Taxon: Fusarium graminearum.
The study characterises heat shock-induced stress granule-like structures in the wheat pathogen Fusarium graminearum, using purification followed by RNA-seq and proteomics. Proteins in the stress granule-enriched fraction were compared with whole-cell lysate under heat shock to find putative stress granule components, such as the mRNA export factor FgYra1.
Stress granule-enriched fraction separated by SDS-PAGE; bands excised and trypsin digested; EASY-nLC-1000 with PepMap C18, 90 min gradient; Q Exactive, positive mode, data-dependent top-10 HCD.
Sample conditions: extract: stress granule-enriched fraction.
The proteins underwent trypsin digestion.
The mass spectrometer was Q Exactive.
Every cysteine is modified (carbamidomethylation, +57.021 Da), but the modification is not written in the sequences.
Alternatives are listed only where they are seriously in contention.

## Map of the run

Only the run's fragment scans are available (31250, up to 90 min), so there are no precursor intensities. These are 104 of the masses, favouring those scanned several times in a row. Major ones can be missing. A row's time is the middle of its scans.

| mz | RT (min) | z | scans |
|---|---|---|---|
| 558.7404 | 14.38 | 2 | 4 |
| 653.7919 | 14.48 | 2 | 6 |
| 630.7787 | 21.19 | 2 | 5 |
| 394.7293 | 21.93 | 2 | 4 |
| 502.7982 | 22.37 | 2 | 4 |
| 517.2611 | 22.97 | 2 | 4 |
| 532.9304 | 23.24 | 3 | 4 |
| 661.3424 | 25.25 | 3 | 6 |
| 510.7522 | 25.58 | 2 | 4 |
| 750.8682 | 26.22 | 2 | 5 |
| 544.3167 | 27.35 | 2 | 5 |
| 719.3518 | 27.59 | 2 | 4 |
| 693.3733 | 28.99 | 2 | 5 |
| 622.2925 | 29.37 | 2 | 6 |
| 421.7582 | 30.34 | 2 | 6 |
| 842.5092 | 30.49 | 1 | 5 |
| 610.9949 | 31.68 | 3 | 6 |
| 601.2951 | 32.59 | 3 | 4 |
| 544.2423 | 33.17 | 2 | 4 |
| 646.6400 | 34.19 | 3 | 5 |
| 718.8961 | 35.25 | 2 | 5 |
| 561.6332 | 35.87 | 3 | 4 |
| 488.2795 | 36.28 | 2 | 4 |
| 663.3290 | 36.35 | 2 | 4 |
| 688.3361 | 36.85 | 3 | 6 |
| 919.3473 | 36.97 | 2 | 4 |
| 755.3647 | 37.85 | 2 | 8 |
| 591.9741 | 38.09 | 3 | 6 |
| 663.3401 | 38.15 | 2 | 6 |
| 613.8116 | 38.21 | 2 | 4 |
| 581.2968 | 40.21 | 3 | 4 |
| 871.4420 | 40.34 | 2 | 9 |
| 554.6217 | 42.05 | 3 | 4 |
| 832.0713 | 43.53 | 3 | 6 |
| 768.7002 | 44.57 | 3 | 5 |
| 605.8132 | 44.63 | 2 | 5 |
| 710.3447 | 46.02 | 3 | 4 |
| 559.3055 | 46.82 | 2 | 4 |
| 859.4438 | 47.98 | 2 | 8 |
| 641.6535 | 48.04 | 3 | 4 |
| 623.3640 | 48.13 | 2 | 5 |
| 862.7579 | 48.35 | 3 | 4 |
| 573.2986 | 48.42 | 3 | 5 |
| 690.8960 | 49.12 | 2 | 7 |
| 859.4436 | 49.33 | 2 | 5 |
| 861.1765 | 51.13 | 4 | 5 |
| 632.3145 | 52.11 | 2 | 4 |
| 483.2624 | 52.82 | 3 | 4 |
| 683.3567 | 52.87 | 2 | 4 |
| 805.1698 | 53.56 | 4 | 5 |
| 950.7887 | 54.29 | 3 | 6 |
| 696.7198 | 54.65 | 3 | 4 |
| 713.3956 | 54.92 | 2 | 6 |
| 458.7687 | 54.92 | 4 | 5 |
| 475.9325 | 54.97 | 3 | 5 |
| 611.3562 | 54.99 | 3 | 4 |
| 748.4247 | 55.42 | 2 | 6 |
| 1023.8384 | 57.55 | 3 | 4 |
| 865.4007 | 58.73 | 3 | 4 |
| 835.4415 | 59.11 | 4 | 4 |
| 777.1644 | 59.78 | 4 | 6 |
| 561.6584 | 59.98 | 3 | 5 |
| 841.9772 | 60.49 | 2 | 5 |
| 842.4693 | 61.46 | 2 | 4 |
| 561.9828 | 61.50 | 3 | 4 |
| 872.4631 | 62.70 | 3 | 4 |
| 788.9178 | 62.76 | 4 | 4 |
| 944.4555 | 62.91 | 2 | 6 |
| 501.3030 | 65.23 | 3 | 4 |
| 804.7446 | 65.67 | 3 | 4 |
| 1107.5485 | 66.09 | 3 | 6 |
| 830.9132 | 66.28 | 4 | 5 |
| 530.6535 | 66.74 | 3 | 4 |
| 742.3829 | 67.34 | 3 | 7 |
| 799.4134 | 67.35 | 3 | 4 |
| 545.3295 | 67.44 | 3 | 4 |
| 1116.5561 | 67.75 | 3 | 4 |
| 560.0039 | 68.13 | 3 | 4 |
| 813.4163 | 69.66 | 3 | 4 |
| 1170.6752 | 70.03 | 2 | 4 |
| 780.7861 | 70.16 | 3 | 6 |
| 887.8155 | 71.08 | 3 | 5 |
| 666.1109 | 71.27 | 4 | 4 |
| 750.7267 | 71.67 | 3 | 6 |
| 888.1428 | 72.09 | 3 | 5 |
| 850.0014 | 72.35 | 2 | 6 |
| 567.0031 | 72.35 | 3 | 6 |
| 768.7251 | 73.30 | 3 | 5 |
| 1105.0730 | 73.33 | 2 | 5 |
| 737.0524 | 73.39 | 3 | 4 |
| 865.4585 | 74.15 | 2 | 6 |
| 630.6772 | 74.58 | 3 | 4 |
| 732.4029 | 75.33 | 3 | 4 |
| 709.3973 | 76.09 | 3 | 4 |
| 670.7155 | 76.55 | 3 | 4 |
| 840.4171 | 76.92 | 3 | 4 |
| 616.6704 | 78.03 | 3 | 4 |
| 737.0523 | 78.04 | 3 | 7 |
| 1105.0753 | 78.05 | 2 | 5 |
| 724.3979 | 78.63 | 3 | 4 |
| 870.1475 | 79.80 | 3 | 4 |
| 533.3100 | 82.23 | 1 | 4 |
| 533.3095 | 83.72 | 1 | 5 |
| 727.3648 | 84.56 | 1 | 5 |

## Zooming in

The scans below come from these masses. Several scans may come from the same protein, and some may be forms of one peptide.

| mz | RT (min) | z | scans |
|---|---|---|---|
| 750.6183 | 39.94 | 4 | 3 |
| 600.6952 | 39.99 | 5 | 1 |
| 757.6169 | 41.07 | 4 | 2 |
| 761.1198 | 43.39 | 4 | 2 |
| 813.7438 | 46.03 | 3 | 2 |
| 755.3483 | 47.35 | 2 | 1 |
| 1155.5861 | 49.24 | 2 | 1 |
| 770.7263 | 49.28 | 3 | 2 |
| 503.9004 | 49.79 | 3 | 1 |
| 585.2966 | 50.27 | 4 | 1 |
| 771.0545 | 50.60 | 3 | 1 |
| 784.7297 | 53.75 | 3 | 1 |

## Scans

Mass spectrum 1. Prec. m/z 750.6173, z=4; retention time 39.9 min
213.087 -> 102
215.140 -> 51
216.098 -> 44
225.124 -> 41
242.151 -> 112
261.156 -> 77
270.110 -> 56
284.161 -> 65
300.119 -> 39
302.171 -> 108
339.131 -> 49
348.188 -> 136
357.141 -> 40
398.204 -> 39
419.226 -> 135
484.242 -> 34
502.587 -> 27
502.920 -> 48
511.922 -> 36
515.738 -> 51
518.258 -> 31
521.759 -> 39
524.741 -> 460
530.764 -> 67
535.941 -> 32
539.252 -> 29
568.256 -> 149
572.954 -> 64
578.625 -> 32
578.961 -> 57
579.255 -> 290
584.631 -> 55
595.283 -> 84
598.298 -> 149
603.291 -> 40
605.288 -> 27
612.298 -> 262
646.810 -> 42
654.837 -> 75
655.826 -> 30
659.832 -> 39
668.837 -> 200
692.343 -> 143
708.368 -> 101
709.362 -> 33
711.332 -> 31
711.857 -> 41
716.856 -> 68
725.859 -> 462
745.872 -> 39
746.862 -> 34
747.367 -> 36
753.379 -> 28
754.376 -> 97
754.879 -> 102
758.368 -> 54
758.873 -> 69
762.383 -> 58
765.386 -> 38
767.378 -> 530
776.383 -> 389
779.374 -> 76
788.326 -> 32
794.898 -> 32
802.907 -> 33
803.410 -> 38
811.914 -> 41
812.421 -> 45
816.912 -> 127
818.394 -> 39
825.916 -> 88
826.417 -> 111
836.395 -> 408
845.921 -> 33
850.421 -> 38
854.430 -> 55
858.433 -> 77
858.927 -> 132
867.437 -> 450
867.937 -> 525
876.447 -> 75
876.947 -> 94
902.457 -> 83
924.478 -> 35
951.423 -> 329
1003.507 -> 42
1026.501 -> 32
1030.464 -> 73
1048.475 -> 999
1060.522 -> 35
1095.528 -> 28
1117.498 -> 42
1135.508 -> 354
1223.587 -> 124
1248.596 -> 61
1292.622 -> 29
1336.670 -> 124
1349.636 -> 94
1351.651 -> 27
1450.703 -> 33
Fragment assignments: 213.09 int PD, 215.14 int TI, 216.10 int NT, 225.12 b2-NH3+, 242.15 b2+, 261.16 y3+, 270.11 int PDG, 284.16 int TVT-H2O, 300.12 int SPD, 302.17 int TVT, 348.19 y4+, 357.14 int SPDG, 419.23 y5+, 484.24 b13+++, 515.74 y11-H2O++, 521.76 b10-H2O++, 524.74 y11++, 530.76 b10++, 568.26 y12++, 579.26 y6+, 584.63 b16+++, 595.28 b5+, 603.29 b11-H2O++, 612.30 b11++, 659.83 b12-H2O++, 668.84 b12++, 692.34 y7+, 708.37 b6+, 716.86 b13-H2O++, 725.86 b13++, 765.39 b7+, 767.38 b14-H2O++, 776.38 b14++, 779.37 y8+, 816.91 b15-H2O++, 818.39 y9-H2O+, 825.92 b15++, 826.42 b15++ M+1, 836.40 y9+, 867.44 b16-H2O++, 867.94 b16-NH3++, 876.45 b16++, 876.95 b16++ M+1, 902.46 b8+, 924.48 b17-NH3++, 951.42 y10+, 1003.51 b9+, 1030.46 y11-H2O+, 1048.48 y11+, 1060.52 b10+, 1117.50 y12-H2O+, 1135.51 y12+, 1223.59 b11+, 1248.60 y13+, 1336.67 b12+, 1349.64 y14+, 1450.70 b13+
Rank 1: LQTDHIGHTGYINTVTISPDGSLCASGGK, 0.99
From: Uncharacterized protein (FUG_LOCUS179154, A0A2H3H159, Gibberella zeae)

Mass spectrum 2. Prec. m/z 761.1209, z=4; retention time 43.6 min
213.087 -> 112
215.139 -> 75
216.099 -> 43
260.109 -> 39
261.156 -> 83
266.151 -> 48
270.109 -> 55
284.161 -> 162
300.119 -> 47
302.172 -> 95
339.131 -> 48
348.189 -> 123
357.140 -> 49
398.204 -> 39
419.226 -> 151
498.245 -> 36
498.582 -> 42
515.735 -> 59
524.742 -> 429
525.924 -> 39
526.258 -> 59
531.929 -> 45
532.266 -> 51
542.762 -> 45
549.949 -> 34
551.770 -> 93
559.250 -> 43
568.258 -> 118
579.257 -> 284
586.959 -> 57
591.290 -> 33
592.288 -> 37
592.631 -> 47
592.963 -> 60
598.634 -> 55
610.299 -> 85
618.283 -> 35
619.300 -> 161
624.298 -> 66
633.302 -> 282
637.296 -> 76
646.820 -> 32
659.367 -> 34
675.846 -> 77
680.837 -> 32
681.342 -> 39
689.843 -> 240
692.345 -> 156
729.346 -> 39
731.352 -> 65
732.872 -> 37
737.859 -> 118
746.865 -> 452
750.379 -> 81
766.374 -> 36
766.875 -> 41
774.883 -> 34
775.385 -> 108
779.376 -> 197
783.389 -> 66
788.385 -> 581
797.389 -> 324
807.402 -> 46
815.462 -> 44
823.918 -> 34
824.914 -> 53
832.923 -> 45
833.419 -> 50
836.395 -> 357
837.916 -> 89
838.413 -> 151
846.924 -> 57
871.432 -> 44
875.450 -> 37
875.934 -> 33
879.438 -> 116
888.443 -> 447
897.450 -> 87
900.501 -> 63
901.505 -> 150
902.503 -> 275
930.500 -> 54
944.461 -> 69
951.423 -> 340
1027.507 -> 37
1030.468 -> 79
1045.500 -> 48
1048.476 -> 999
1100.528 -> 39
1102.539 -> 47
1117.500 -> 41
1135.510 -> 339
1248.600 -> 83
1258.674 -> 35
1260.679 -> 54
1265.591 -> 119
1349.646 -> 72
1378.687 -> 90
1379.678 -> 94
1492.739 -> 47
Compared with scan 1, the neutral mass is about 42.01 Da heavier. Shared peaks include scan 1's y9+, y10+, y11+, y11++, y12+, y12++, y13+ and y14+. Moved by the same mass: that scan's b2+ to 284.16, b5+ to 637.30, b6+ to 750.38, b7+ to 807.40, b8+ to 944.46.
Fragment assignments: 213.09 int PD, 215.14 int TI, 216.10 int NT, 261.16 y3+, 266.15 b2-H2O+, 270.11 int PDG, 284.16 b2+, 300.12 int SPD, 302.17 int TVT, 348.19 y4+, 357.14 int SPDG, 419.23 y5+, 498.25 b13+++, 498.58 b13+++ M+1, 515.74 y11-H2O++, 524.74 y11++, 531.93 b14+++, 532.27 b14+++ M+1, 542.76 b10-H2O++, 551.77 b10++, 559.25 y12-H2O++, 568.26 y12++, 579.26 y6+, 598.63 b16+++, 624.30 b11-H2O++, 633.30 b11++, 637.30 b5+, 680.84 b12-H2O++, 681.34 b12-H2O++ M+1, 689.84 b12++, 692.35 y7+, 737.86 b13-H2O++, 746.87 b13++, 750.38 b6+, 766.37 y16-H2O++, 766.88 y16-NH3++, 775.39 y16++, 779.38 y8+, 788.39 b14-H2O++, 797.39 b14++, 807.40 b7+, 836.40 y9+, 837.92 b15-H2O++, 838.41 b15-NH3++, 846.92 b15++, 888.44 b16-H2O++, 897.45 b16++, 944.46 b8+, 951.42 y10+, 1027.51 b9-H2O+, 1030.47 y11-H2O+, 1045.50 b9+, 1048.48 y11+, 1102.54 b10+, 1117.50 y12-H2O+, 1135.51 y12+, 1248.60 y13+, 1265.59 b11+, 1349.65 y14+, 1378.69 b12+, 1379.68 b12+ M+1
Rank 1: [Acetyl]-LQTDHIGHTGYINTVTISPDGSLCASGGK, 0.75
From: Uncharacterized protein (FUG_LOCUS179154, A0A2H3H159, Gibberella zeae), if the peptide is right

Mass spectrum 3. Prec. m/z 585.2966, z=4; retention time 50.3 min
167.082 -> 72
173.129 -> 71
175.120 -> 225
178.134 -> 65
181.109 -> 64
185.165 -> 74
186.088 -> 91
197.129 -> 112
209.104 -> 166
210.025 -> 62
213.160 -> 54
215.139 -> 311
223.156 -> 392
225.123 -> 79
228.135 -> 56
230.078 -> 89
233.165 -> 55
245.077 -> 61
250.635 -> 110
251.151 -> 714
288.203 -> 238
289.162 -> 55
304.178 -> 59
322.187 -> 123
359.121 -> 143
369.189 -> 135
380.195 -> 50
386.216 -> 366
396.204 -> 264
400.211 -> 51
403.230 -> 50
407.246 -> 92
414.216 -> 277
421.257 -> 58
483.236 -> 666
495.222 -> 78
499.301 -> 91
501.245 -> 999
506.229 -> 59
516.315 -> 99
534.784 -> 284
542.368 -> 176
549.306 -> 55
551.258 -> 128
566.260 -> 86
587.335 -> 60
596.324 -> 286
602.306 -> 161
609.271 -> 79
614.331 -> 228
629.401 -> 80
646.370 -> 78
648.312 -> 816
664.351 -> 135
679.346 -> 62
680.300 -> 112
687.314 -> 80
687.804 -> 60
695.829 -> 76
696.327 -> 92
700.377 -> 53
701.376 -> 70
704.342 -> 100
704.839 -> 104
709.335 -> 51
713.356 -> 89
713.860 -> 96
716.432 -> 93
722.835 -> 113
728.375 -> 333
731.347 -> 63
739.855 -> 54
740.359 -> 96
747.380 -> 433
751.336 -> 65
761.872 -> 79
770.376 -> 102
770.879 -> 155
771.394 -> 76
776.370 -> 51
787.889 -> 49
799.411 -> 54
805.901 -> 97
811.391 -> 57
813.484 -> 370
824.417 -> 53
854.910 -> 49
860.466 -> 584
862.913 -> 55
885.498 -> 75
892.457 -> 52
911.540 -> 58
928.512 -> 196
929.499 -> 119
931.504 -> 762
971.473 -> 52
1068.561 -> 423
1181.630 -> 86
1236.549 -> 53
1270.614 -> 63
Fragment assignments: 175.12 y1+, 181.11 int HA-CO, 185.17 int LV-CO, 186.09 int NA, 209.10 int HA, 213.16 int LV, 223.16 a2+, 228.14 int LN, 230.08 int ND, 245.08 int DE, 251.15 b2+, 289.16 y2+, 322.19 int IHA, 359.12 int NDE, 369.19 y3-NH3+, 380.20 int EIH, 386.22 y3+, 396.20 b3-H2O+, 400.21 b7++, 414.22 b3+, 421.26 int HALV, 483.24 b4-H2O+, 495.22 int DEIH, 501.25 b4+, 506.23 b9-NH3++, 534.78 y9++, 596.32 b5-H2O+, 614.33 b5+, 648.31 y5+, 695.83 b12-NH3++, 696.33 b12-NH3++ M+1, 700.38 a6+, 704.34 b12++, 704.84 b12++ M+1, 713.36 y12++, 713.86 y12++ M+1, 728.38 b6+, 731.35 b13-NH3++, 739.86 b13++, 740.36 b13++ M+1, 747.38 y6+, 761.87 y13-NH3++, 770.38 y13++, 770.88 y13++ M+1, 787.89 b14-NH3++, 799.41 b7+, 805.90 y14++, 860.47 y7+, 862.91 y15++, 931.50 y8+, 1068.56 y9+, 1270.61 b11+
Rank 1: HLYSLNANDEIHALVFS[Formyl]PNR, 0.80
From: Uncharacterized protein (FUG_LOCUS179154, A0A2H3H159, Gibberella zeae), if the peptide is right

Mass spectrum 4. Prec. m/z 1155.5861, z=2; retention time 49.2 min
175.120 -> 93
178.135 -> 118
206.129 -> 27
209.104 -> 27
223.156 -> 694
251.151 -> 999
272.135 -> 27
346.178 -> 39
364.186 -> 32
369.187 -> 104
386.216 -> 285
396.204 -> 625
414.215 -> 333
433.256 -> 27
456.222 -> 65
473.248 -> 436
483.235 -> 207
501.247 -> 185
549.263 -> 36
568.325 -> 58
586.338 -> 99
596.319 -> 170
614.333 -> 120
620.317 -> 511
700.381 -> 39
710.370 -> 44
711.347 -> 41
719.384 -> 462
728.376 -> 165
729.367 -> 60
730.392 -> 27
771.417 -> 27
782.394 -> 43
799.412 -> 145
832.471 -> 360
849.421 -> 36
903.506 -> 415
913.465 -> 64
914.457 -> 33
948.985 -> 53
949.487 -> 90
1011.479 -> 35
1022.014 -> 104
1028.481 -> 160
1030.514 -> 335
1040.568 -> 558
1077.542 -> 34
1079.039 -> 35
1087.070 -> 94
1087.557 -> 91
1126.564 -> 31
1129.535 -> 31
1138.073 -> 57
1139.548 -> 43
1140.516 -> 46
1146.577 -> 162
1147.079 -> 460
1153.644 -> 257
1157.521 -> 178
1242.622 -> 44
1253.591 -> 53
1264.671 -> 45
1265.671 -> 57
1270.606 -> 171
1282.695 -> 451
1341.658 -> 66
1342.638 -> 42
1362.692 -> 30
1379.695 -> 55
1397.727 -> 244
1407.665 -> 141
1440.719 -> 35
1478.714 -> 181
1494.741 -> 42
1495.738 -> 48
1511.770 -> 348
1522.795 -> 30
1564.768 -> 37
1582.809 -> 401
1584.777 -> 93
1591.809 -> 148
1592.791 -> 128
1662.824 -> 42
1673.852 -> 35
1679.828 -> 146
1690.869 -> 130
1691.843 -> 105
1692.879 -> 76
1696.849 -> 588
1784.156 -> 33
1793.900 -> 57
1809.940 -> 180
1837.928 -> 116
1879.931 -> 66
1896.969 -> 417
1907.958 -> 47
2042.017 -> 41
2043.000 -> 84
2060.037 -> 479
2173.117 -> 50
Fragment assignments: 175.12 y1+, 209.10 int HA, 223.16 a2+, 251.15 b2+, 272.14 y2-NH3+, 346.18 int LYS-H2O, 364.19 int LYS, 369.19 y3-NH3+, 386.22 y3+, 396.20 b3-H2O+, 414.22 b3+, 456.22 y4-NH3+, 473.25 y4+, 483.24 b4-H2O+, 501.25 b4+, 568.33 y10-H2O++, 586.34 a5+, 596.32 b5-H2O+, 614.33 b5+, 620.32 y5+, 700.38 a6+, 710.37 b6-H2O+, 711.35 b6-NH3+, 719.38 y6+, 728.38 b6+, 771.42 a7+, 782.39 b7-NH3+, 799.41 b7+, 832.47 y7+, 903.51 y8+, 913.47 b8+, 948.99 y17++, 949.49 y17++ M+1, 1022.01 y18-NH3++, 1028.48 b9+, 1030.51 y18++, 1040.57 y9+, 1087.07 y19++, 1129.54 a10+, 1140.52 b10-NH3+, 1146.58 precursor-H2O++, 1147.08 precursor-NH3++, 1153.64 y10+, 1157.52 b10+, 1242.62 a11+, 1253.59 b11-NH3+, 1264.67 y11-H2O+, 1265.67 y11-NH3+, 1270.61 b11+, 1282.70 y11+, 1379.70 y12-H2O+, 1397.73 y12+, 1407.67 b12+, 1478.71 b13+, 1494.74 y13-NH3+, 1495.74 y13-NH3+ M+1, 1511.77 y13+, 1582.81 y14+, 1591.81 b14+, 1673.85 b15-NH3+, 1679.83 y15-NH3+, 1690.87 b15+, 1696.85 y15+, 1809.94 y16+, 1837.93 b16+, 1879.93 y17-NH3+, 1896.97 y17+, 1907.96 b17-NH3+, 2042.02 y18-H2O+, 2043.00 y18-NH3+, 2060.04 y18+, 2173.12 y19+
Rank 1: HLYSLNANDEIHALVFSPNR, 0.99
From: Uncharacterized protein (FUG_LOCUS179154, A0A2H3H159, Gibberella zeae)

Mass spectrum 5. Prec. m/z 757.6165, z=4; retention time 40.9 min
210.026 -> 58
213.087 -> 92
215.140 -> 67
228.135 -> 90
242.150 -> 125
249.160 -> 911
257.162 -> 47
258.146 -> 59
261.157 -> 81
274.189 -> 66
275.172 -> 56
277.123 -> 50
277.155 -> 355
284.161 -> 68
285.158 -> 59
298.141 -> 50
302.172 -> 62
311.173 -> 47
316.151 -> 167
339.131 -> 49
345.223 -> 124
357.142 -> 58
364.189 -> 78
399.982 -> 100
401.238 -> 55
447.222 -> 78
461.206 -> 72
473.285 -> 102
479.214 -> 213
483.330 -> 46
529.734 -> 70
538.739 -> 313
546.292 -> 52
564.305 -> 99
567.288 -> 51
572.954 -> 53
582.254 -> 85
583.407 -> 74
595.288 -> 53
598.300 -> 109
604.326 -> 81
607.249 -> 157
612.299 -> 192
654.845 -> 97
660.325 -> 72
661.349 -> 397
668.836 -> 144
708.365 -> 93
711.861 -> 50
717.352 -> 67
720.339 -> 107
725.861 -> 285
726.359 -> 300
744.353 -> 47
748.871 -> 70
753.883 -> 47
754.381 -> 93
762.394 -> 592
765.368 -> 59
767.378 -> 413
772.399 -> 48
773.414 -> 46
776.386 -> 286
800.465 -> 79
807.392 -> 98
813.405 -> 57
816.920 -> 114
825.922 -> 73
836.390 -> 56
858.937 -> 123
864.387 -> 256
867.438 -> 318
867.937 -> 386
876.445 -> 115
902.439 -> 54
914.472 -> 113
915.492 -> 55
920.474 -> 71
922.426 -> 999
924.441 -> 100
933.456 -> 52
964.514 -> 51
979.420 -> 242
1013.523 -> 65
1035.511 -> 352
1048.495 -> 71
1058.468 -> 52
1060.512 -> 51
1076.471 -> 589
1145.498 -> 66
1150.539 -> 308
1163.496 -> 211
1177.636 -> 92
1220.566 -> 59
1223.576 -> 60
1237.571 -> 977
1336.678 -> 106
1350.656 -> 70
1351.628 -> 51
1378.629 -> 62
Against scan 1, the neutral mass is about 28.00 Da heavier. The peaks in common include scan 1's b11++, b12+, b12++, b13++, b14++, b15++, b16++ and y3+. Moved by the same mass: that scan's y5+ to 447.22, y6+ to 607.25, y7+ to 720.34, y9+ to 864.39, y10+ to 979.42.
Fragment assignments: 242.15 b2+, 258.15 int GSL, 261.16 y3+, 284.16 int TVT-H2O, 298.14 b5++, 302.17 int TVT, 357.14 int SPDG, 401.24 int VTIS, 447.22 y5+, 529.73 y11-H2O++, 538.74 y11++, 567.29 a5+, 582.25 y12++, 595.29 b5+, 607.25 y6+, 612.30 b11++, 660.33 b12-NH3++, 668.84 b12++, 708.37 b6+, 717.35 b13-NH3++, 720.34 y7+, 725.86 b13++, 726.36 b13++ M+1, 767.38 b14-H2O++, 776.39 b14++, 816.92 b15-H2O++, 825.92 b15++, 864.39 y9+, 867.44 b16-H2O++, 867.94 b16-NH3++, 876.45 b16++, 902.44 b8+, 979.42 y10+, 1058.47 y11-H2O+, 1060.51 b10+, 1076.47 y11+, 1145.50 y12-H2O+, 1163.50 y12+, 1223.58 b11+, 1336.68 b12+
Rank 1: LQTDHIGHTGYINTVTISPDGSLCAS[Formyl]GGK, 0.85
From: Uncharacterized protein (FUG_LOCUS179154, A0A2H3H159, Gibberella zeae)

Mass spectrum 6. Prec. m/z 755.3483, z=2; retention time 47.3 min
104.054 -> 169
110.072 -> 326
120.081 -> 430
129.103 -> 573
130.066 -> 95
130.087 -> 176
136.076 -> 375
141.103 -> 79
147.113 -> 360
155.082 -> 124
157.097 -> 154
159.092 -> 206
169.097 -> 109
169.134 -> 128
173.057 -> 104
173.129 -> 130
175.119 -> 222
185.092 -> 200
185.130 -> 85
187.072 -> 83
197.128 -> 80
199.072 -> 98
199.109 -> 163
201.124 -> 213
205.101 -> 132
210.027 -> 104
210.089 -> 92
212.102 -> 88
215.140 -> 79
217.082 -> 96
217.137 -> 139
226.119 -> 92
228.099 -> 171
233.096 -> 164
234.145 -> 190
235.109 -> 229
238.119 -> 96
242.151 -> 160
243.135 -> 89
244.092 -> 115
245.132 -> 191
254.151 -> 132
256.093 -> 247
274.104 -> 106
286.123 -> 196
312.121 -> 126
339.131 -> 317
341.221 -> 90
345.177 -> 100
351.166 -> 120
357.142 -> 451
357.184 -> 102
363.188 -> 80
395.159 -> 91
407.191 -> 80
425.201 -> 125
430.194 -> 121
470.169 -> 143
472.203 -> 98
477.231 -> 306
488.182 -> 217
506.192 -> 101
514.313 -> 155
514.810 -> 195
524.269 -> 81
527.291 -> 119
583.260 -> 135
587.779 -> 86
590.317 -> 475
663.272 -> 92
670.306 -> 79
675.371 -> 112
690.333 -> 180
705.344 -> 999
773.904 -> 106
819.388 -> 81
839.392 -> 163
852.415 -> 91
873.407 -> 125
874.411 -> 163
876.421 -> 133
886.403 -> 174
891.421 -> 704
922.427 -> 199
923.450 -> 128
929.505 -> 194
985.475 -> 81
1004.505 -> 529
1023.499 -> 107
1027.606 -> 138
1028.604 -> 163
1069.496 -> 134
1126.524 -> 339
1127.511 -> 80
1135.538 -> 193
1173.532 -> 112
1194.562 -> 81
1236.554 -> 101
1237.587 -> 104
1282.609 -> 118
Fragment assignments: 104.05 imm(M), 129.10 y1-H2O+, 130.09 y1-NH3+, 147.11 y1+, 159.09 imm(W), 173.06 b2+, 234.15 y2+, 256.09 b3-H2O+, 274.10 b3+, 345.18 y3-H2O+, 357.14 b4-H2O+, 363.19 y3+, 472.20 int DLNE, 477.23 y4+, 488.18 b5-H2O+, 506.19 b5+, 590.32 y5+, 705.34 y6+, 873.41 y7-H2O+, 891.42 y7+, 1004.51 y8+, 1135.54 y9+
Rank 1: DGTTMLWDLNESK, 0.99
From: Uncharacterized protein (FUG_LOCUS179154, A0A2H3H159, Gibberella zeae)

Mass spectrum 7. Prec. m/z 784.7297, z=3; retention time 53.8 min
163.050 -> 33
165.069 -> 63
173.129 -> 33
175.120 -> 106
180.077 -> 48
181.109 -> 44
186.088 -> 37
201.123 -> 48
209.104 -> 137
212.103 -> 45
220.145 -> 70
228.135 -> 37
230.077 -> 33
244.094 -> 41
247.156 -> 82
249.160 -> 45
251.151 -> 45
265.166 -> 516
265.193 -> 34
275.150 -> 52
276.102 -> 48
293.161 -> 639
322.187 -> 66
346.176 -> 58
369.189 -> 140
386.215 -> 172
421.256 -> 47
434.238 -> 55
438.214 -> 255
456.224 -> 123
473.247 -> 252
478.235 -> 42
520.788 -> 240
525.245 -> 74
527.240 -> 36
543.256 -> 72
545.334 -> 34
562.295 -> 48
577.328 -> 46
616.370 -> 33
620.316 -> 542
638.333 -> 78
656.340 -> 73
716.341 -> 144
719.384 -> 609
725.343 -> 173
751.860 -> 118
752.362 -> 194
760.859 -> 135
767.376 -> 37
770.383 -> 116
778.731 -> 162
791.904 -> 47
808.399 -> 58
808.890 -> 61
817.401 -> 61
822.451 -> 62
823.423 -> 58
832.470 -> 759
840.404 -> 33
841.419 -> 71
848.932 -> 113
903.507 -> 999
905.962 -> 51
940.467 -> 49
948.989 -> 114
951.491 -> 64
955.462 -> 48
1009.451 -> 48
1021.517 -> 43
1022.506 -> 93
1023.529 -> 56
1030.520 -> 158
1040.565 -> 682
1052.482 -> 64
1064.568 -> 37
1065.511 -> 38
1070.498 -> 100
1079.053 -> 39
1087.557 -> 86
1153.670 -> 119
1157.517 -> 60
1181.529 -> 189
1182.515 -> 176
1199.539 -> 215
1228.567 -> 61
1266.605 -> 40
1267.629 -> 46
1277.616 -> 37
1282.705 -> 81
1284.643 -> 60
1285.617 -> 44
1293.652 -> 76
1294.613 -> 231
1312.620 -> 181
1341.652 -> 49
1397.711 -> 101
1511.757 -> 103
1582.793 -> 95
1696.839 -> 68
Against scan 4, the neutral mass is about 42.01 Da heavier. The peaks in common include scan 4's y9+, y11+, y12+, y13+, y14+, y15+, y17++ and y18++. Moved by the same mass: that scan's b2+ to 293.16, b3+ to 456.22, b4+ to 543.26, b5+ to 656.34, b6+ to 770.38.
Fragment assignments: 173.13 int SL-CO, 175.12 y1+, 180.08 b1+, 181.11 int HA-CO, 186.09 int NA, 201.12 int SL, 209.10 int HA, 212.10 int PN, 228.14 int LN, 230.08 int ND, 251.15 int IH, 265.17 a2+, 275.15 b2-H2O+, 293.16 b2+, 322.19 int IHA, 369.19 y3-NH3+, 386.22 y3+, 421.26 int HALV, 438.21 b3-H2O+, 456.22 b3+, 473.25 y4+, 478.24 b8++, 520.79 y9++, 525.25 b4-H2O+, 527.24 b9-NH3++, 543.26 b4+, 577.33 y10++, 620.32 y5+, 638.33 b5-H2O+, 656.34 b5+, 716.34 b12-H2O++, 719.38 y6+, 725.34 b12++, 751.86 b13-H2O++, 752.36 b6-H2O+, 760.86 b13++, 770.38 b6+, 778.73 precursor-H2O+++, 791.90 y14++, 808.40 b14-H2O++, 808.89 b14-NH3++, 817.40 b14++, 823.42 b7-H2O+, 832.47 y7+, 840.40 y15-NH3++, 841.42 b7+, 848.93 y15++, 903.51 y8+, 940.47 b16++, 948.99 y17++, 955.46 b8+, 1021.52 y18-H2O++, 1023.53 y9-NH3+, 1030.52 y18++, 1040.57 y9+, 1052.48 b9-H2O+, 1070.50 b9+, 1181.53 b10-H2O+, 1182.52 b10-NH3+, 1199.54 b10+, 1282.71 y11+, 1294.61 b11-H2O+, 1312.62 b11+, 1397.71 y12+, 1511.76 y13+, 1582.79 y14+, 1696.84 y15+
Rank 1: [Acetyl]-HLYSLNANDEIHALVFSPNR, 0.70
From: Uncharacterized protein (FUG_LOCUS179154, A0A2H3H159, Gibberella zeae), if the peptide is right

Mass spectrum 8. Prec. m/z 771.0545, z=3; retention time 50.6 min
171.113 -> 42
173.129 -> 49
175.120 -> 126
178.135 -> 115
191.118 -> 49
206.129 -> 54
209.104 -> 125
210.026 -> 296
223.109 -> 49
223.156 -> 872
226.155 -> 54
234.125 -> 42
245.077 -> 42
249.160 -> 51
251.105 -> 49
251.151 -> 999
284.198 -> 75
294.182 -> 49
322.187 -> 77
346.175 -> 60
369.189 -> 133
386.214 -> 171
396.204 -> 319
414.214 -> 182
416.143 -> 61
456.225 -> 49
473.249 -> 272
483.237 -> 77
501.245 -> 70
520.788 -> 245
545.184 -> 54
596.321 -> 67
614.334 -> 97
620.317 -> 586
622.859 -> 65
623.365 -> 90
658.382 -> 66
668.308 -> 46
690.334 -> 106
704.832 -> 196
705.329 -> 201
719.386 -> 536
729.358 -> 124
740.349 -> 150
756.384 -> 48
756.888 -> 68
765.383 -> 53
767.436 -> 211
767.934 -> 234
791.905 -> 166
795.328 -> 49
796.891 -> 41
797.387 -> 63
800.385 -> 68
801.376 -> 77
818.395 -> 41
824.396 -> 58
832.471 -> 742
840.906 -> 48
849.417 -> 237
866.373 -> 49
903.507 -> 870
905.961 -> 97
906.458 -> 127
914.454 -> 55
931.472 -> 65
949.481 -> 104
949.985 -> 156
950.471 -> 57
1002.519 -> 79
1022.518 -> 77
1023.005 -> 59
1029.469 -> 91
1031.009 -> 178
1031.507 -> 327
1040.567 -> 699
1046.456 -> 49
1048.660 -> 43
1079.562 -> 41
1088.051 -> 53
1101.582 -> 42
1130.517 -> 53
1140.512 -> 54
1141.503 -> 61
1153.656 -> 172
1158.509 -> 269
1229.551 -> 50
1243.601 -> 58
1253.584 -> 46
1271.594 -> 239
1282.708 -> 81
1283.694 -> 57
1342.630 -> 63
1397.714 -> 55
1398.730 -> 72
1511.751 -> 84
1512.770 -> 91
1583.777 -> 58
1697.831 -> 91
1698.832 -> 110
Against scan 4, the neutral mass is about 0.98 Da heavier. The peaks in common include scan 4's y6+, y7+, y8+, y9+, y10+, y11+, y12+ and y13+. Moved by the same mass: scan 4's b6+ to 729.36, b9+ to 1029.47, b10+ to 1158.51, b11+ to 1271.59, y15+ to 1697.83.
Fragment assignments: 175.12 y1+, 209.10 int HA, 223.11 int YS-CO, 223.16 a2+, 245.08 int DE, 251.11 int YS, 251.15 b2+, 284.20 int ALV, 322.19 int IHA, 369.19 y3-NH3+, 386.21 y3+, 396.20 b3-H2O+, 414.21 b3+, 416.14 int N[Deamidated]AND, 456.23 y4-NH3+, 473.25 y4+, 483.24 b4-H2O+, 501.25 b4+, 520.79 y9++, 596.32 b5-H2O+, 614.33 b5+, 620.32 y5+, 704.83 b12++, 705.33 b12++ M+1, 719.39 y6+, 729.36 b6+, 740.35 b13++, 756.38 y13++, 756.89 y13++ M+1, 765.38 precursor-NH3+++, 791.91 y14++, 796.89 b14++, 797.39 b14++ M+1, 832.47 y7+, 840.91 y15-NH3++, 849.42 y15++, 903.51 y8+, 905.96 y16++, 906.46 y16++ M+1, 949.48 y17++, 949.99 y17++ M+1, 1029.47 b9+, 1031.01 y18++, 1031.51 y18++ M+1, 1040.57 y9+, 1130.52 a10+, 1140.51 b10-H2O+, 1153.66 y10+, 1158.51 b10+, 1243.60 a11+, 1253.58 b11-H2O+, 1271.59 b11+, 1282.71 y11+, 1397.71 y12+, 1511.75 y13+, 1697.83 y15+, 1698.83 y15+ M+1
Rank 1: HLYSLN[Deamidated]ANDEIHALVFSPNR, 0.99
From: Uncharacterized protein (FUG_LOCUS179154, A0A2H3H159, Gibberella zeae)

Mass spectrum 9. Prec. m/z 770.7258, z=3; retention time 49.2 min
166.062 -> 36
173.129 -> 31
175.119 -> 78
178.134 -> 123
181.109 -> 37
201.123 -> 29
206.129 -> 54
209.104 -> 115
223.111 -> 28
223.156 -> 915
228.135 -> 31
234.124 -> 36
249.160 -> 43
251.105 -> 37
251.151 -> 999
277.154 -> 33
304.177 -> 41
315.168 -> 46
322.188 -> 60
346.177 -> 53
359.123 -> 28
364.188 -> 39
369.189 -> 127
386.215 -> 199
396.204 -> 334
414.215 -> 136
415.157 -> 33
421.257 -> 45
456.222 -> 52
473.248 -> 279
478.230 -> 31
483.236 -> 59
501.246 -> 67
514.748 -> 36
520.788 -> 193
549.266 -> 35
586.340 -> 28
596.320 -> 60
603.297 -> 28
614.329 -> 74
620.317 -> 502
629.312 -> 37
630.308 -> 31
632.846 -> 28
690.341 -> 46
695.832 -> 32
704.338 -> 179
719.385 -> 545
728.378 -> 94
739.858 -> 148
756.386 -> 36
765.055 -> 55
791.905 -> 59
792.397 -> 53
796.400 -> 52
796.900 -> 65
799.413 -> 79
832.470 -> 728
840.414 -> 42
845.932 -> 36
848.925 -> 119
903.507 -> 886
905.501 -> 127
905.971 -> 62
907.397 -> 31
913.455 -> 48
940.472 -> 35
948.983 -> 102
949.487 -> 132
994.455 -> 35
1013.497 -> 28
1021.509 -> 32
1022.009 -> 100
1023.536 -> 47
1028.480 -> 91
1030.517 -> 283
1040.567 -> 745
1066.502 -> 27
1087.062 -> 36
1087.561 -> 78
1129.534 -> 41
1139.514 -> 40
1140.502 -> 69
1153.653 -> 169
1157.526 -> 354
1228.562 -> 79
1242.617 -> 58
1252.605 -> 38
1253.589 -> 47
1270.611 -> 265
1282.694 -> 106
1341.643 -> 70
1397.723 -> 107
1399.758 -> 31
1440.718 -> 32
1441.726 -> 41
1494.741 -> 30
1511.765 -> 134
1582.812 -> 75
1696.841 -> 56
Same neutral mass as scan 4, at another charge and at about the same time. The peaks in common include that scan's y11+, y12+, y13+, y14+, y15+, y17++, y18++ and y19++.
Fragment assignments: 173.13 int SL-CO, 175.12 y1+, 181.11 int HA-CO, 201.12 int SL, 209.10 int HA, 223.16 a2+, 228.14 int LN, 249.16 int LY-CO, 251.11 int YS, 251.15 b2+, 277.15 int LY, 315.17 int SLN, 322.19 int IHA, 346.18 int LYS-H2O, 359.12 int NDE, 364.19 int LYS, 369.19 y3-NH3+, 386.22 y3+, 396.20 b3-H2O+, 414.22 b3+, 415.16 int NAND, 421.26 int HALV, 456.22 y4-NH3+, 473.25 y4+, 478.23 int YSLN, 483.24 b4-H2O+, 501.25 b4+, 514.75 b9++, 520.79 y9++, 586.34 a5+, 596.32 b5-H2O+, 614.33 b5+, 620.32 y5+, 632.85 y11-H2O++, 695.83 b12-NH3++, 704.34 b12++, 719.39 y6+, 728.38 b6+, 739.86 b13++, 756.39 y13++, 765.06 precursor-NH3+++, 791.91 y14++, 796.40 b14++, 796.90 b14++ M+1, 799.41 b7+, 832.47 y7+, 840.41 y15-NH3++, 845.93 b15++, 848.93 y15++, 903.51 y8+, 913.46 b8+, 940.47 y17-NH3++, 948.98 y17++, 949.49 y17++ M+1, 1021.51 y18-H2O++, 1022.01 y18-NH3++, 1023.54 y9-NH3+, 1028.48 b9+, 1030.52 y18++, 1040.57 y9+, 1087.06 y19++, 1087.56 y19++ M+1, 1129.53 a10+, 1139.51 b10-H2O+, 1140.50 b10-NH3+, 1153.65 y10+, 1157.53 b10+, 1242.62 a11+, 1252.61 b11-H2O+, 1253.59 b11-NH3+, 1270.61 b11+, 1282.69 y11+, 1397.72 y12+, 1494.74 y13-NH3+, 1511.77 y13+, 1582.81 y14+, 1696.84 y15+
Rank 1: HLYSLNANDEIHALVFSPNR, 0.99
From: Uncharacterized protein (FUG_LOCUS179154, A0A2H3H159, Gibberella zeae)

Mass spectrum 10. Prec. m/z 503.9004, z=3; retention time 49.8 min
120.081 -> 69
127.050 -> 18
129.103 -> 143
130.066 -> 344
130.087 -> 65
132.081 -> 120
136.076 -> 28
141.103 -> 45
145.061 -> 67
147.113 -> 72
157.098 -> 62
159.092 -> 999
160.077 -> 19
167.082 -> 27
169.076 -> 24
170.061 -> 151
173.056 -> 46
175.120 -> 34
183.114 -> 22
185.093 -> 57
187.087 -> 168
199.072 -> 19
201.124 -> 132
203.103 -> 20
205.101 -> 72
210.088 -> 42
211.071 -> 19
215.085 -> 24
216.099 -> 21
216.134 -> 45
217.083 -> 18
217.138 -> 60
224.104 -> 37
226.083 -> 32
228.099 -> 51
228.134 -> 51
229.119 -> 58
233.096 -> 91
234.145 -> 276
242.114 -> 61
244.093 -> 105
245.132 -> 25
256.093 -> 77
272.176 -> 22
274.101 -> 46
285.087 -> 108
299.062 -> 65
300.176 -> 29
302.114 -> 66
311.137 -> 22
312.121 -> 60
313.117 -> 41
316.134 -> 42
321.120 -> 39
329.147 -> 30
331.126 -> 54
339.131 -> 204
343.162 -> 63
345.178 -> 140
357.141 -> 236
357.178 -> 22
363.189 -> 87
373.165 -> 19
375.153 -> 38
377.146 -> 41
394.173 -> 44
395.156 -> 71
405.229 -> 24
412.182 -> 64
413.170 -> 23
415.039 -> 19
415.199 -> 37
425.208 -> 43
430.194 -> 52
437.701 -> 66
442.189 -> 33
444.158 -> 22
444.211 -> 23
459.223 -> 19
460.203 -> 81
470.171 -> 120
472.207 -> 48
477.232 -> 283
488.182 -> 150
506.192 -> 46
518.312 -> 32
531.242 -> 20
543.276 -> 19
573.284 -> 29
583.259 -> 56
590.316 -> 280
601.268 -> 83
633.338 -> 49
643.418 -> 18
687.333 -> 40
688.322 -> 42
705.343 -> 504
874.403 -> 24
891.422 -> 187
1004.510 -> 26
Same neutral mass as scan 6, at another charge, but 2 min later. The peaks in common include that scan's y1+, y2+, y3+, y4+, y5+, y6+, y7+ and y8+.
Fragment assignments: 129.10 y1-H2O+, 130.09 y1-NH3+, 145.06 a2+, 147.11 y1+, 159.09 imm(W), 173.06 b2+, 185.09 int TT-H2O, 199.07 int ES-H2O, 201.12 int DL-CO, 203.10 int TT, 205.10 int TM-CO, 215.09 int TM-H2O, 216.10 int NE-CO, 216.13 y2-H2O+, 217.08 int ES, 217.14 int ML-CO, 226.08 int NE-H2O, 228.13 int LN, 229.12 int DL, 233.10 int TM, 234.15 y2+, 244.09 int NE, 245.13 int ML, 256.09 b3-H2O+, 274.10 b3+, 302.11 int WD, 313.12 int NES-H2O, 331.13 int NES, 343.16 int DLN, 345.18 y3-H2O+, 357.14 b4-H2O+, 357.18 int LNE, 363.19 y3+, 375.15 b4+, 415.20 int LWD, 437.70 y7-NH3++, 444.21 int LNES, 459.22 y4-H2O+, 460.20 y4-NH3+, 472.21 int DLNE, 477.23 y4+, 488.18 b5-H2O+, 506.19 b5+, 573.28 y5-NH3+, 590.32 y5+, 601.27 b6-H2O+, 687.33 y6-H2O+, 688.32 y6-NH3+, 705.34 y6+, 874.40 y7-NH3+, 891.42 y7+, 1004.51 y8+
Rank 1: DGTTMLWDLNESK, 0.99
From: Uncharacterized protein (FUG_LOCUS179154, A0A2H3H159, Gibberella zeae)

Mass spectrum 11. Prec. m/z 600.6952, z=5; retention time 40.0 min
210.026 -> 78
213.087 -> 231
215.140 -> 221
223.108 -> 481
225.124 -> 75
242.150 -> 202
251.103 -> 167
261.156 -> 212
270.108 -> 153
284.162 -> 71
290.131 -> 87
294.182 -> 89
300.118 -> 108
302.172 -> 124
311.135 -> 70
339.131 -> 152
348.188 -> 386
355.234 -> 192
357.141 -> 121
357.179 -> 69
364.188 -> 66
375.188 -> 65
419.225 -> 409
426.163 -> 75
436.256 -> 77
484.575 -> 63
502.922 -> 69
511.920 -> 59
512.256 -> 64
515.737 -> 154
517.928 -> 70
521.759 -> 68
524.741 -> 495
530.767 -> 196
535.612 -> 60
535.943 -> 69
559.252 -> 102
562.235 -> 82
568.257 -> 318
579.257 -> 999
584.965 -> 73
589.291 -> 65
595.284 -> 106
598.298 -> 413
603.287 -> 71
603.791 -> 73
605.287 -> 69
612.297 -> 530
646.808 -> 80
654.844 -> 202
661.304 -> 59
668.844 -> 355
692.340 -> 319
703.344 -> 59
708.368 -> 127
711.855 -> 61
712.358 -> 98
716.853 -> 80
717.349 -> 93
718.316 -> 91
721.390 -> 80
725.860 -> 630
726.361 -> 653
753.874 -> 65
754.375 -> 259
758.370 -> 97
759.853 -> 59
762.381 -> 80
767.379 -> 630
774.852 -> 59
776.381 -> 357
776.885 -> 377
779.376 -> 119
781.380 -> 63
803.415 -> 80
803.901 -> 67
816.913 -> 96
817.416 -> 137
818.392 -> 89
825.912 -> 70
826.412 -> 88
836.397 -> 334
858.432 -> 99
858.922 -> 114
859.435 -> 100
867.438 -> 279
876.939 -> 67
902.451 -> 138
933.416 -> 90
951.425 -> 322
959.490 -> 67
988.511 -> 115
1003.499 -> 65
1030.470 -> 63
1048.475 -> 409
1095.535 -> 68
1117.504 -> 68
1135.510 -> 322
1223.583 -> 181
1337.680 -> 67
Same neutral mass as scan 1, in a different charge state and at about the same time. Recurring here: that scan's y7+, y8+, y9+, y10+, y11+, y11++, y12+ and y12++.
Fragment assignments: 213.09 int PD, 215.14 int TI, 225.12 b2-NH3+, 242.15 b2+, 261.16 y3+, 270.11 int PDG, 284.16 int TVT-H2O, 290.13 y6++, 300.12 int SPD, 302.17 int TVT, 348.19 y4+, 357.14 int SPDG, 419.23 y5+, 515.74 y11-H2O++, 517.93 b14+++, 521.76 b10-H2O++, 524.74 y11++, 530.77 b10++, 559.25 y12-H2O++, 562.24 y6-NH3+, 568.26 y12++, 579.26 y6+, 595.28 b5+, 603.29 b11-H2O++, 603.79 b11-H2O++ M+1, 612.30 b11++, 668.84 b12++, 692.34 y7+, 708.37 b6+, 716.85 b13-H2O++, 717.35 b13-NH3++, 725.86 b13++, 726.36 b13++ M+1, 767.38 b14-H2O++, 776.38 b14++, 776.89 b14++ M+1, 779.38 y8+, 816.91 b15-H2O++, 817.42 b15-H2O++ M+1, 818.39 y9-H2O+, 825.91 b15++, 826.41 b15++ M+1, 836.40 y9+, 867.44 b16-H2O++, 902.45 b8+, 933.42 y10-H2O+, 951.43 y10+, 1003.50 b9+, 1030.47 y11-H2O+, 1048.48 y11+, 1117.50 y12-H2O+, 1135.51 y12+, 1223.58 b11+
Rank 1: LQTDHIGHTGYINTVTISPDGSLCASGGK, 0.99
From: Uncharacterized protein (FUG_LOCUS179154, A0A2H3H159, Gibberella zeae)

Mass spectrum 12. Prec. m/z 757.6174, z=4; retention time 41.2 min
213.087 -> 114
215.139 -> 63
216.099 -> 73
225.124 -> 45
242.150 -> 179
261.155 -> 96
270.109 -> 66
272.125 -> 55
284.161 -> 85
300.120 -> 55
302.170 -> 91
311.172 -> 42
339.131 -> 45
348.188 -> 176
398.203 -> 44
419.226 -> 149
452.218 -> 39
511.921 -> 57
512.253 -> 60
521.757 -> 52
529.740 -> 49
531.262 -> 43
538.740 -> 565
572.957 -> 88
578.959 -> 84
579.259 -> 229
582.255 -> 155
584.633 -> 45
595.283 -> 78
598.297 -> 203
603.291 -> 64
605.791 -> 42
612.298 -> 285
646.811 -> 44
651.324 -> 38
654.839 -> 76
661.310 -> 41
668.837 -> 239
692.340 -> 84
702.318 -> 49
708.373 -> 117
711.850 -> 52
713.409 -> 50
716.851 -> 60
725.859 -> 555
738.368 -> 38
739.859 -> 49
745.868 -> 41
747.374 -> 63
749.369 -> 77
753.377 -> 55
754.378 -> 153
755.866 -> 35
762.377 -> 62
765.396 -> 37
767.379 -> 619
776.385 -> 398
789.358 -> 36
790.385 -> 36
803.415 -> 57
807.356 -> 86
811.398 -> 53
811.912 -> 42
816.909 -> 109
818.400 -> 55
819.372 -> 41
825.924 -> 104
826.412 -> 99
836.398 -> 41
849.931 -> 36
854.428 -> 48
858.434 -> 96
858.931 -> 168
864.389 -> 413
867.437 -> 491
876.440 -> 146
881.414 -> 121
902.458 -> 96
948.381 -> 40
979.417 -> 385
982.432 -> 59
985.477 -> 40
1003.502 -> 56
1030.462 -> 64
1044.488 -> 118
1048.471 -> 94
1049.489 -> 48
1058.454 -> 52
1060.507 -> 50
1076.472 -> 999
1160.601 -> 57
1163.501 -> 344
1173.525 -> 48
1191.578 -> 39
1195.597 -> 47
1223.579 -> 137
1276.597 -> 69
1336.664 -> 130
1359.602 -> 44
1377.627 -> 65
Same precursor as scan 5 and at about the same time. A modification may sit on another residue here, which would move the fragments between the two sites. The peaks in common include that scan's b16++, y3+, y9+, y10+, y11+, y11++, y12+ and y12++.
Fragment assignments: 213.09 int PD, 215.14 int TI, 216.10 int NT, 225.12 b2-NH3+, 242.15 b2+, 261.16 y3+, 270.11 int PDG, 284.16 int TVT-H2O, 300.12 int SPD, 302.17 int TVT, 348.19 y4+, 419.23 y5+, 521.76 b10-H2O++, 529.74 y11-H2O++, 538.74 y11++, 579.26 y6+, 582.26 y12++, 584.63 b16+++, 595.28 b5+, 603.29 b11-H2O++, 612.30 b11++, 651.32 b18+++, 668.84 b12++, 692.34 y7+, 708.37 b6+, 716.85 b13-H2O++, 725.86 b13++, 747.37 b7-H2O+, 765.40 b7+, 767.38 b14-H2O++, 776.39 b14++, 789.36 y8-H2O+, 807.36 y8+, 816.91 b15-H2O++, 825.92 b15++, 864.39 y9+, 867.44 b16-H2O++, 876.44 b16++, 902.46 b8+, 979.42 y10+, 985.48 b9-H2O+, 1003.50 b9+, 1058.45 y11-H2O+, 1060.51 b10+, 1076.47 y11+, 1163.50 y12+, 1223.58 b11+, 1276.60 y13+, 1336.66 b12+, 1359.60 y14-H2O+, 1377.63 y14+
Rank 1: LQTDHIGHTGYINTVTISPDGS[Formyl]LCASGGK, 0.90
From: Uncharacterized protein (FUG_LOCUS179154, A0A2H3H159, Gibberella zeae)

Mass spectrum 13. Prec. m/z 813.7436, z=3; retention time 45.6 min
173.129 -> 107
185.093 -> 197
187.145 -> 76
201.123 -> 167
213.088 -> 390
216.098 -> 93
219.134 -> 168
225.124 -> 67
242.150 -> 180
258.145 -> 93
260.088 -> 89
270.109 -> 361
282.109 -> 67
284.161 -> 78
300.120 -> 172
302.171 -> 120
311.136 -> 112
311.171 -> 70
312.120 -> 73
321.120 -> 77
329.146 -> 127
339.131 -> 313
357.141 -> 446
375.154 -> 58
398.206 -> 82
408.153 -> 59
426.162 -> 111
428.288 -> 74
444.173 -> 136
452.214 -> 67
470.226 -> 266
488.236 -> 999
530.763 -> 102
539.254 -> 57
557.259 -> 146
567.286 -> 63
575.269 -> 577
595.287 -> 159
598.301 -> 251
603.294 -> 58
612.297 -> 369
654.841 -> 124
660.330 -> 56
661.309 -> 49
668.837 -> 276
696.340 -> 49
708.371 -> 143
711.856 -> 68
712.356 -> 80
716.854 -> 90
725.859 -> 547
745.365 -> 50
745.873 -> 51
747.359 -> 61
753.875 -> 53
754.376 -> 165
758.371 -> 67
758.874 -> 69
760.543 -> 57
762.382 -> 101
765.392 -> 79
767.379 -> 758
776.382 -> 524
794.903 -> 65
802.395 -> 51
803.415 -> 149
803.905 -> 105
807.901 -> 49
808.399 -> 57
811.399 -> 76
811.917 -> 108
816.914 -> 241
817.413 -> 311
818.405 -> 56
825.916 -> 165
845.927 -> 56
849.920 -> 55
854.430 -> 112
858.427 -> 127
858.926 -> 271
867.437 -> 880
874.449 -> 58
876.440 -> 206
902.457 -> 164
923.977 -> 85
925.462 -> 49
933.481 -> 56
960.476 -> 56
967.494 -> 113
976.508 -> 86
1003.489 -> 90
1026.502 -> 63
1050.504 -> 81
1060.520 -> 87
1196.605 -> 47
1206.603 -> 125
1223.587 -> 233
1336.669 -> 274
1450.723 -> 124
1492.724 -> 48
Relative to scan 11, the neutral mass is about 560.23 Da lighter. Recurring here: scan 11's b9+, b10++, b11+, b11++, b12++, b13++, b14++ and b15++. Shifted by that mass: scan 11's y11+ to 488.24 (y5+ here), y12+ to 575.27 (y6+ here).
Fragment assignments: 185.09 int SP, 201.12 y2-H2O+, 213.09 int PD, 216.10 int NT, 219.13 y2+, 225.12 b2-NH3+, 242.15 b2+, 258.15 y3-H2O+, 260.09 int DGS, 270.11 int PDG, 282.11 int SPD-H2O, 284.16 int TVT-H2O, 300.12 int SPD, 302.17 int TVT, 357.14 int SPDG, 470.23 y5-H2O+, 488.24 y5+, 530.76 b10++, 557.26 y6-H2O+, 567.29 a5+, 575.27 y6+, 595.29 b5+, 603.29 b11-H2O++, 612.30 b11++, 660.33 b12-NH3++, 668.84 b12++, 708.37 b6+, 716.85 b13-H2O++, 725.86 b13++, 765.39 b7+, 767.38 b14-H2O++, 776.38 b14++, 816.91 b15-H2O++, 817.41 b15-NH3++, 825.92 b15++, 867.44 b16-H2O++, 876.44 b16++, 902.46 b8+, 923.98 b17-H2O++, 967.49 b18-H2O++, 976.51 b18++, 1003.49 b9+, 1060.52 b10+, 1223.59 b11+, 1336.67 b12+, 1450.72 b13+
Rank 1: LQTDHIGHTGYINTVTISPDGSL, 0.99
From: Uncharacterized protein (FUG_LOCUS179154, A0A2H3H159, Gibberella zeae)

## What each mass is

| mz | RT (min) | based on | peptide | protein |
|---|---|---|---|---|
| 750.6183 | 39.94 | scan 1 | LQTDHIGHTGYINTVTISPDGSLCASGGK | Uncharacterized protein (A0A2H3H159) |
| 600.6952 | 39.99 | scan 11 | LQTDHIGHTGYINTVTISPDGSLCASGGK | Uncharacterized protein (A0A2H3H159) |
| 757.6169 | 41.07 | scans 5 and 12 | LQTDHIGHTGYINTVTISPDGS[Formyl]LCASGGK | Uncharacterized protein (A0A2H3H159) |
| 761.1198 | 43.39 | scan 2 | [Acetyl]-LQTDHIGHTGYINTVTISPDGSLCASGGK (uncertain) | Uncharacterized protein (A0A2H3H159), if the peptide is right |
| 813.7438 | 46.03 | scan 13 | LQTDHIGHTGYINTVTISPDGSL | Uncharacterized protein (A0A2H3H159) |
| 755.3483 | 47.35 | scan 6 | DGTTMLWDLNESK | Uncharacterized protein (A0A2H3H159) |
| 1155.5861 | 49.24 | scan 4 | HLYSLNANDEIHALVFSPNR | Uncharacterized protein (A0A2H3H159) |
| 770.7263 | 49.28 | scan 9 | HLYSLNANDEIHALVFSPNR | Uncharacterized protein (A0A2H3H159) |
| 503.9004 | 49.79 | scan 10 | DGTTMLWDLNESK | Uncharacterized protein (A0A2H3H159) |
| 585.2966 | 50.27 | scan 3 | HLYSLNANDEIHALVFS[Formyl]PNR (uncertain) | Uncharacterized protein (A0A2H3H159), if the peptide is right |
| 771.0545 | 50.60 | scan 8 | HLYSLN[Deamidated]ANDEIHALVFSPNR | Uncharacterized protein (A0A2H3H159) |
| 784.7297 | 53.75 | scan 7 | [Acetyl]-HLYSLNANDEIHALVFSPNR (uncertain) | Uncharacterized protein (A0A2H3H159), if the peptide is right |

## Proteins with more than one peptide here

- Scans 1, 4, 5, 6, 8, 9, 10, 11, 12 and 13: 4 peptides of Uncharacterized protein (FUG_LOCUS179154, A0A2H3H159, Gibberella zeae). These scans cover residues 184-245 of its 316 residues. Scans 2, 3 and 7 may belong here too.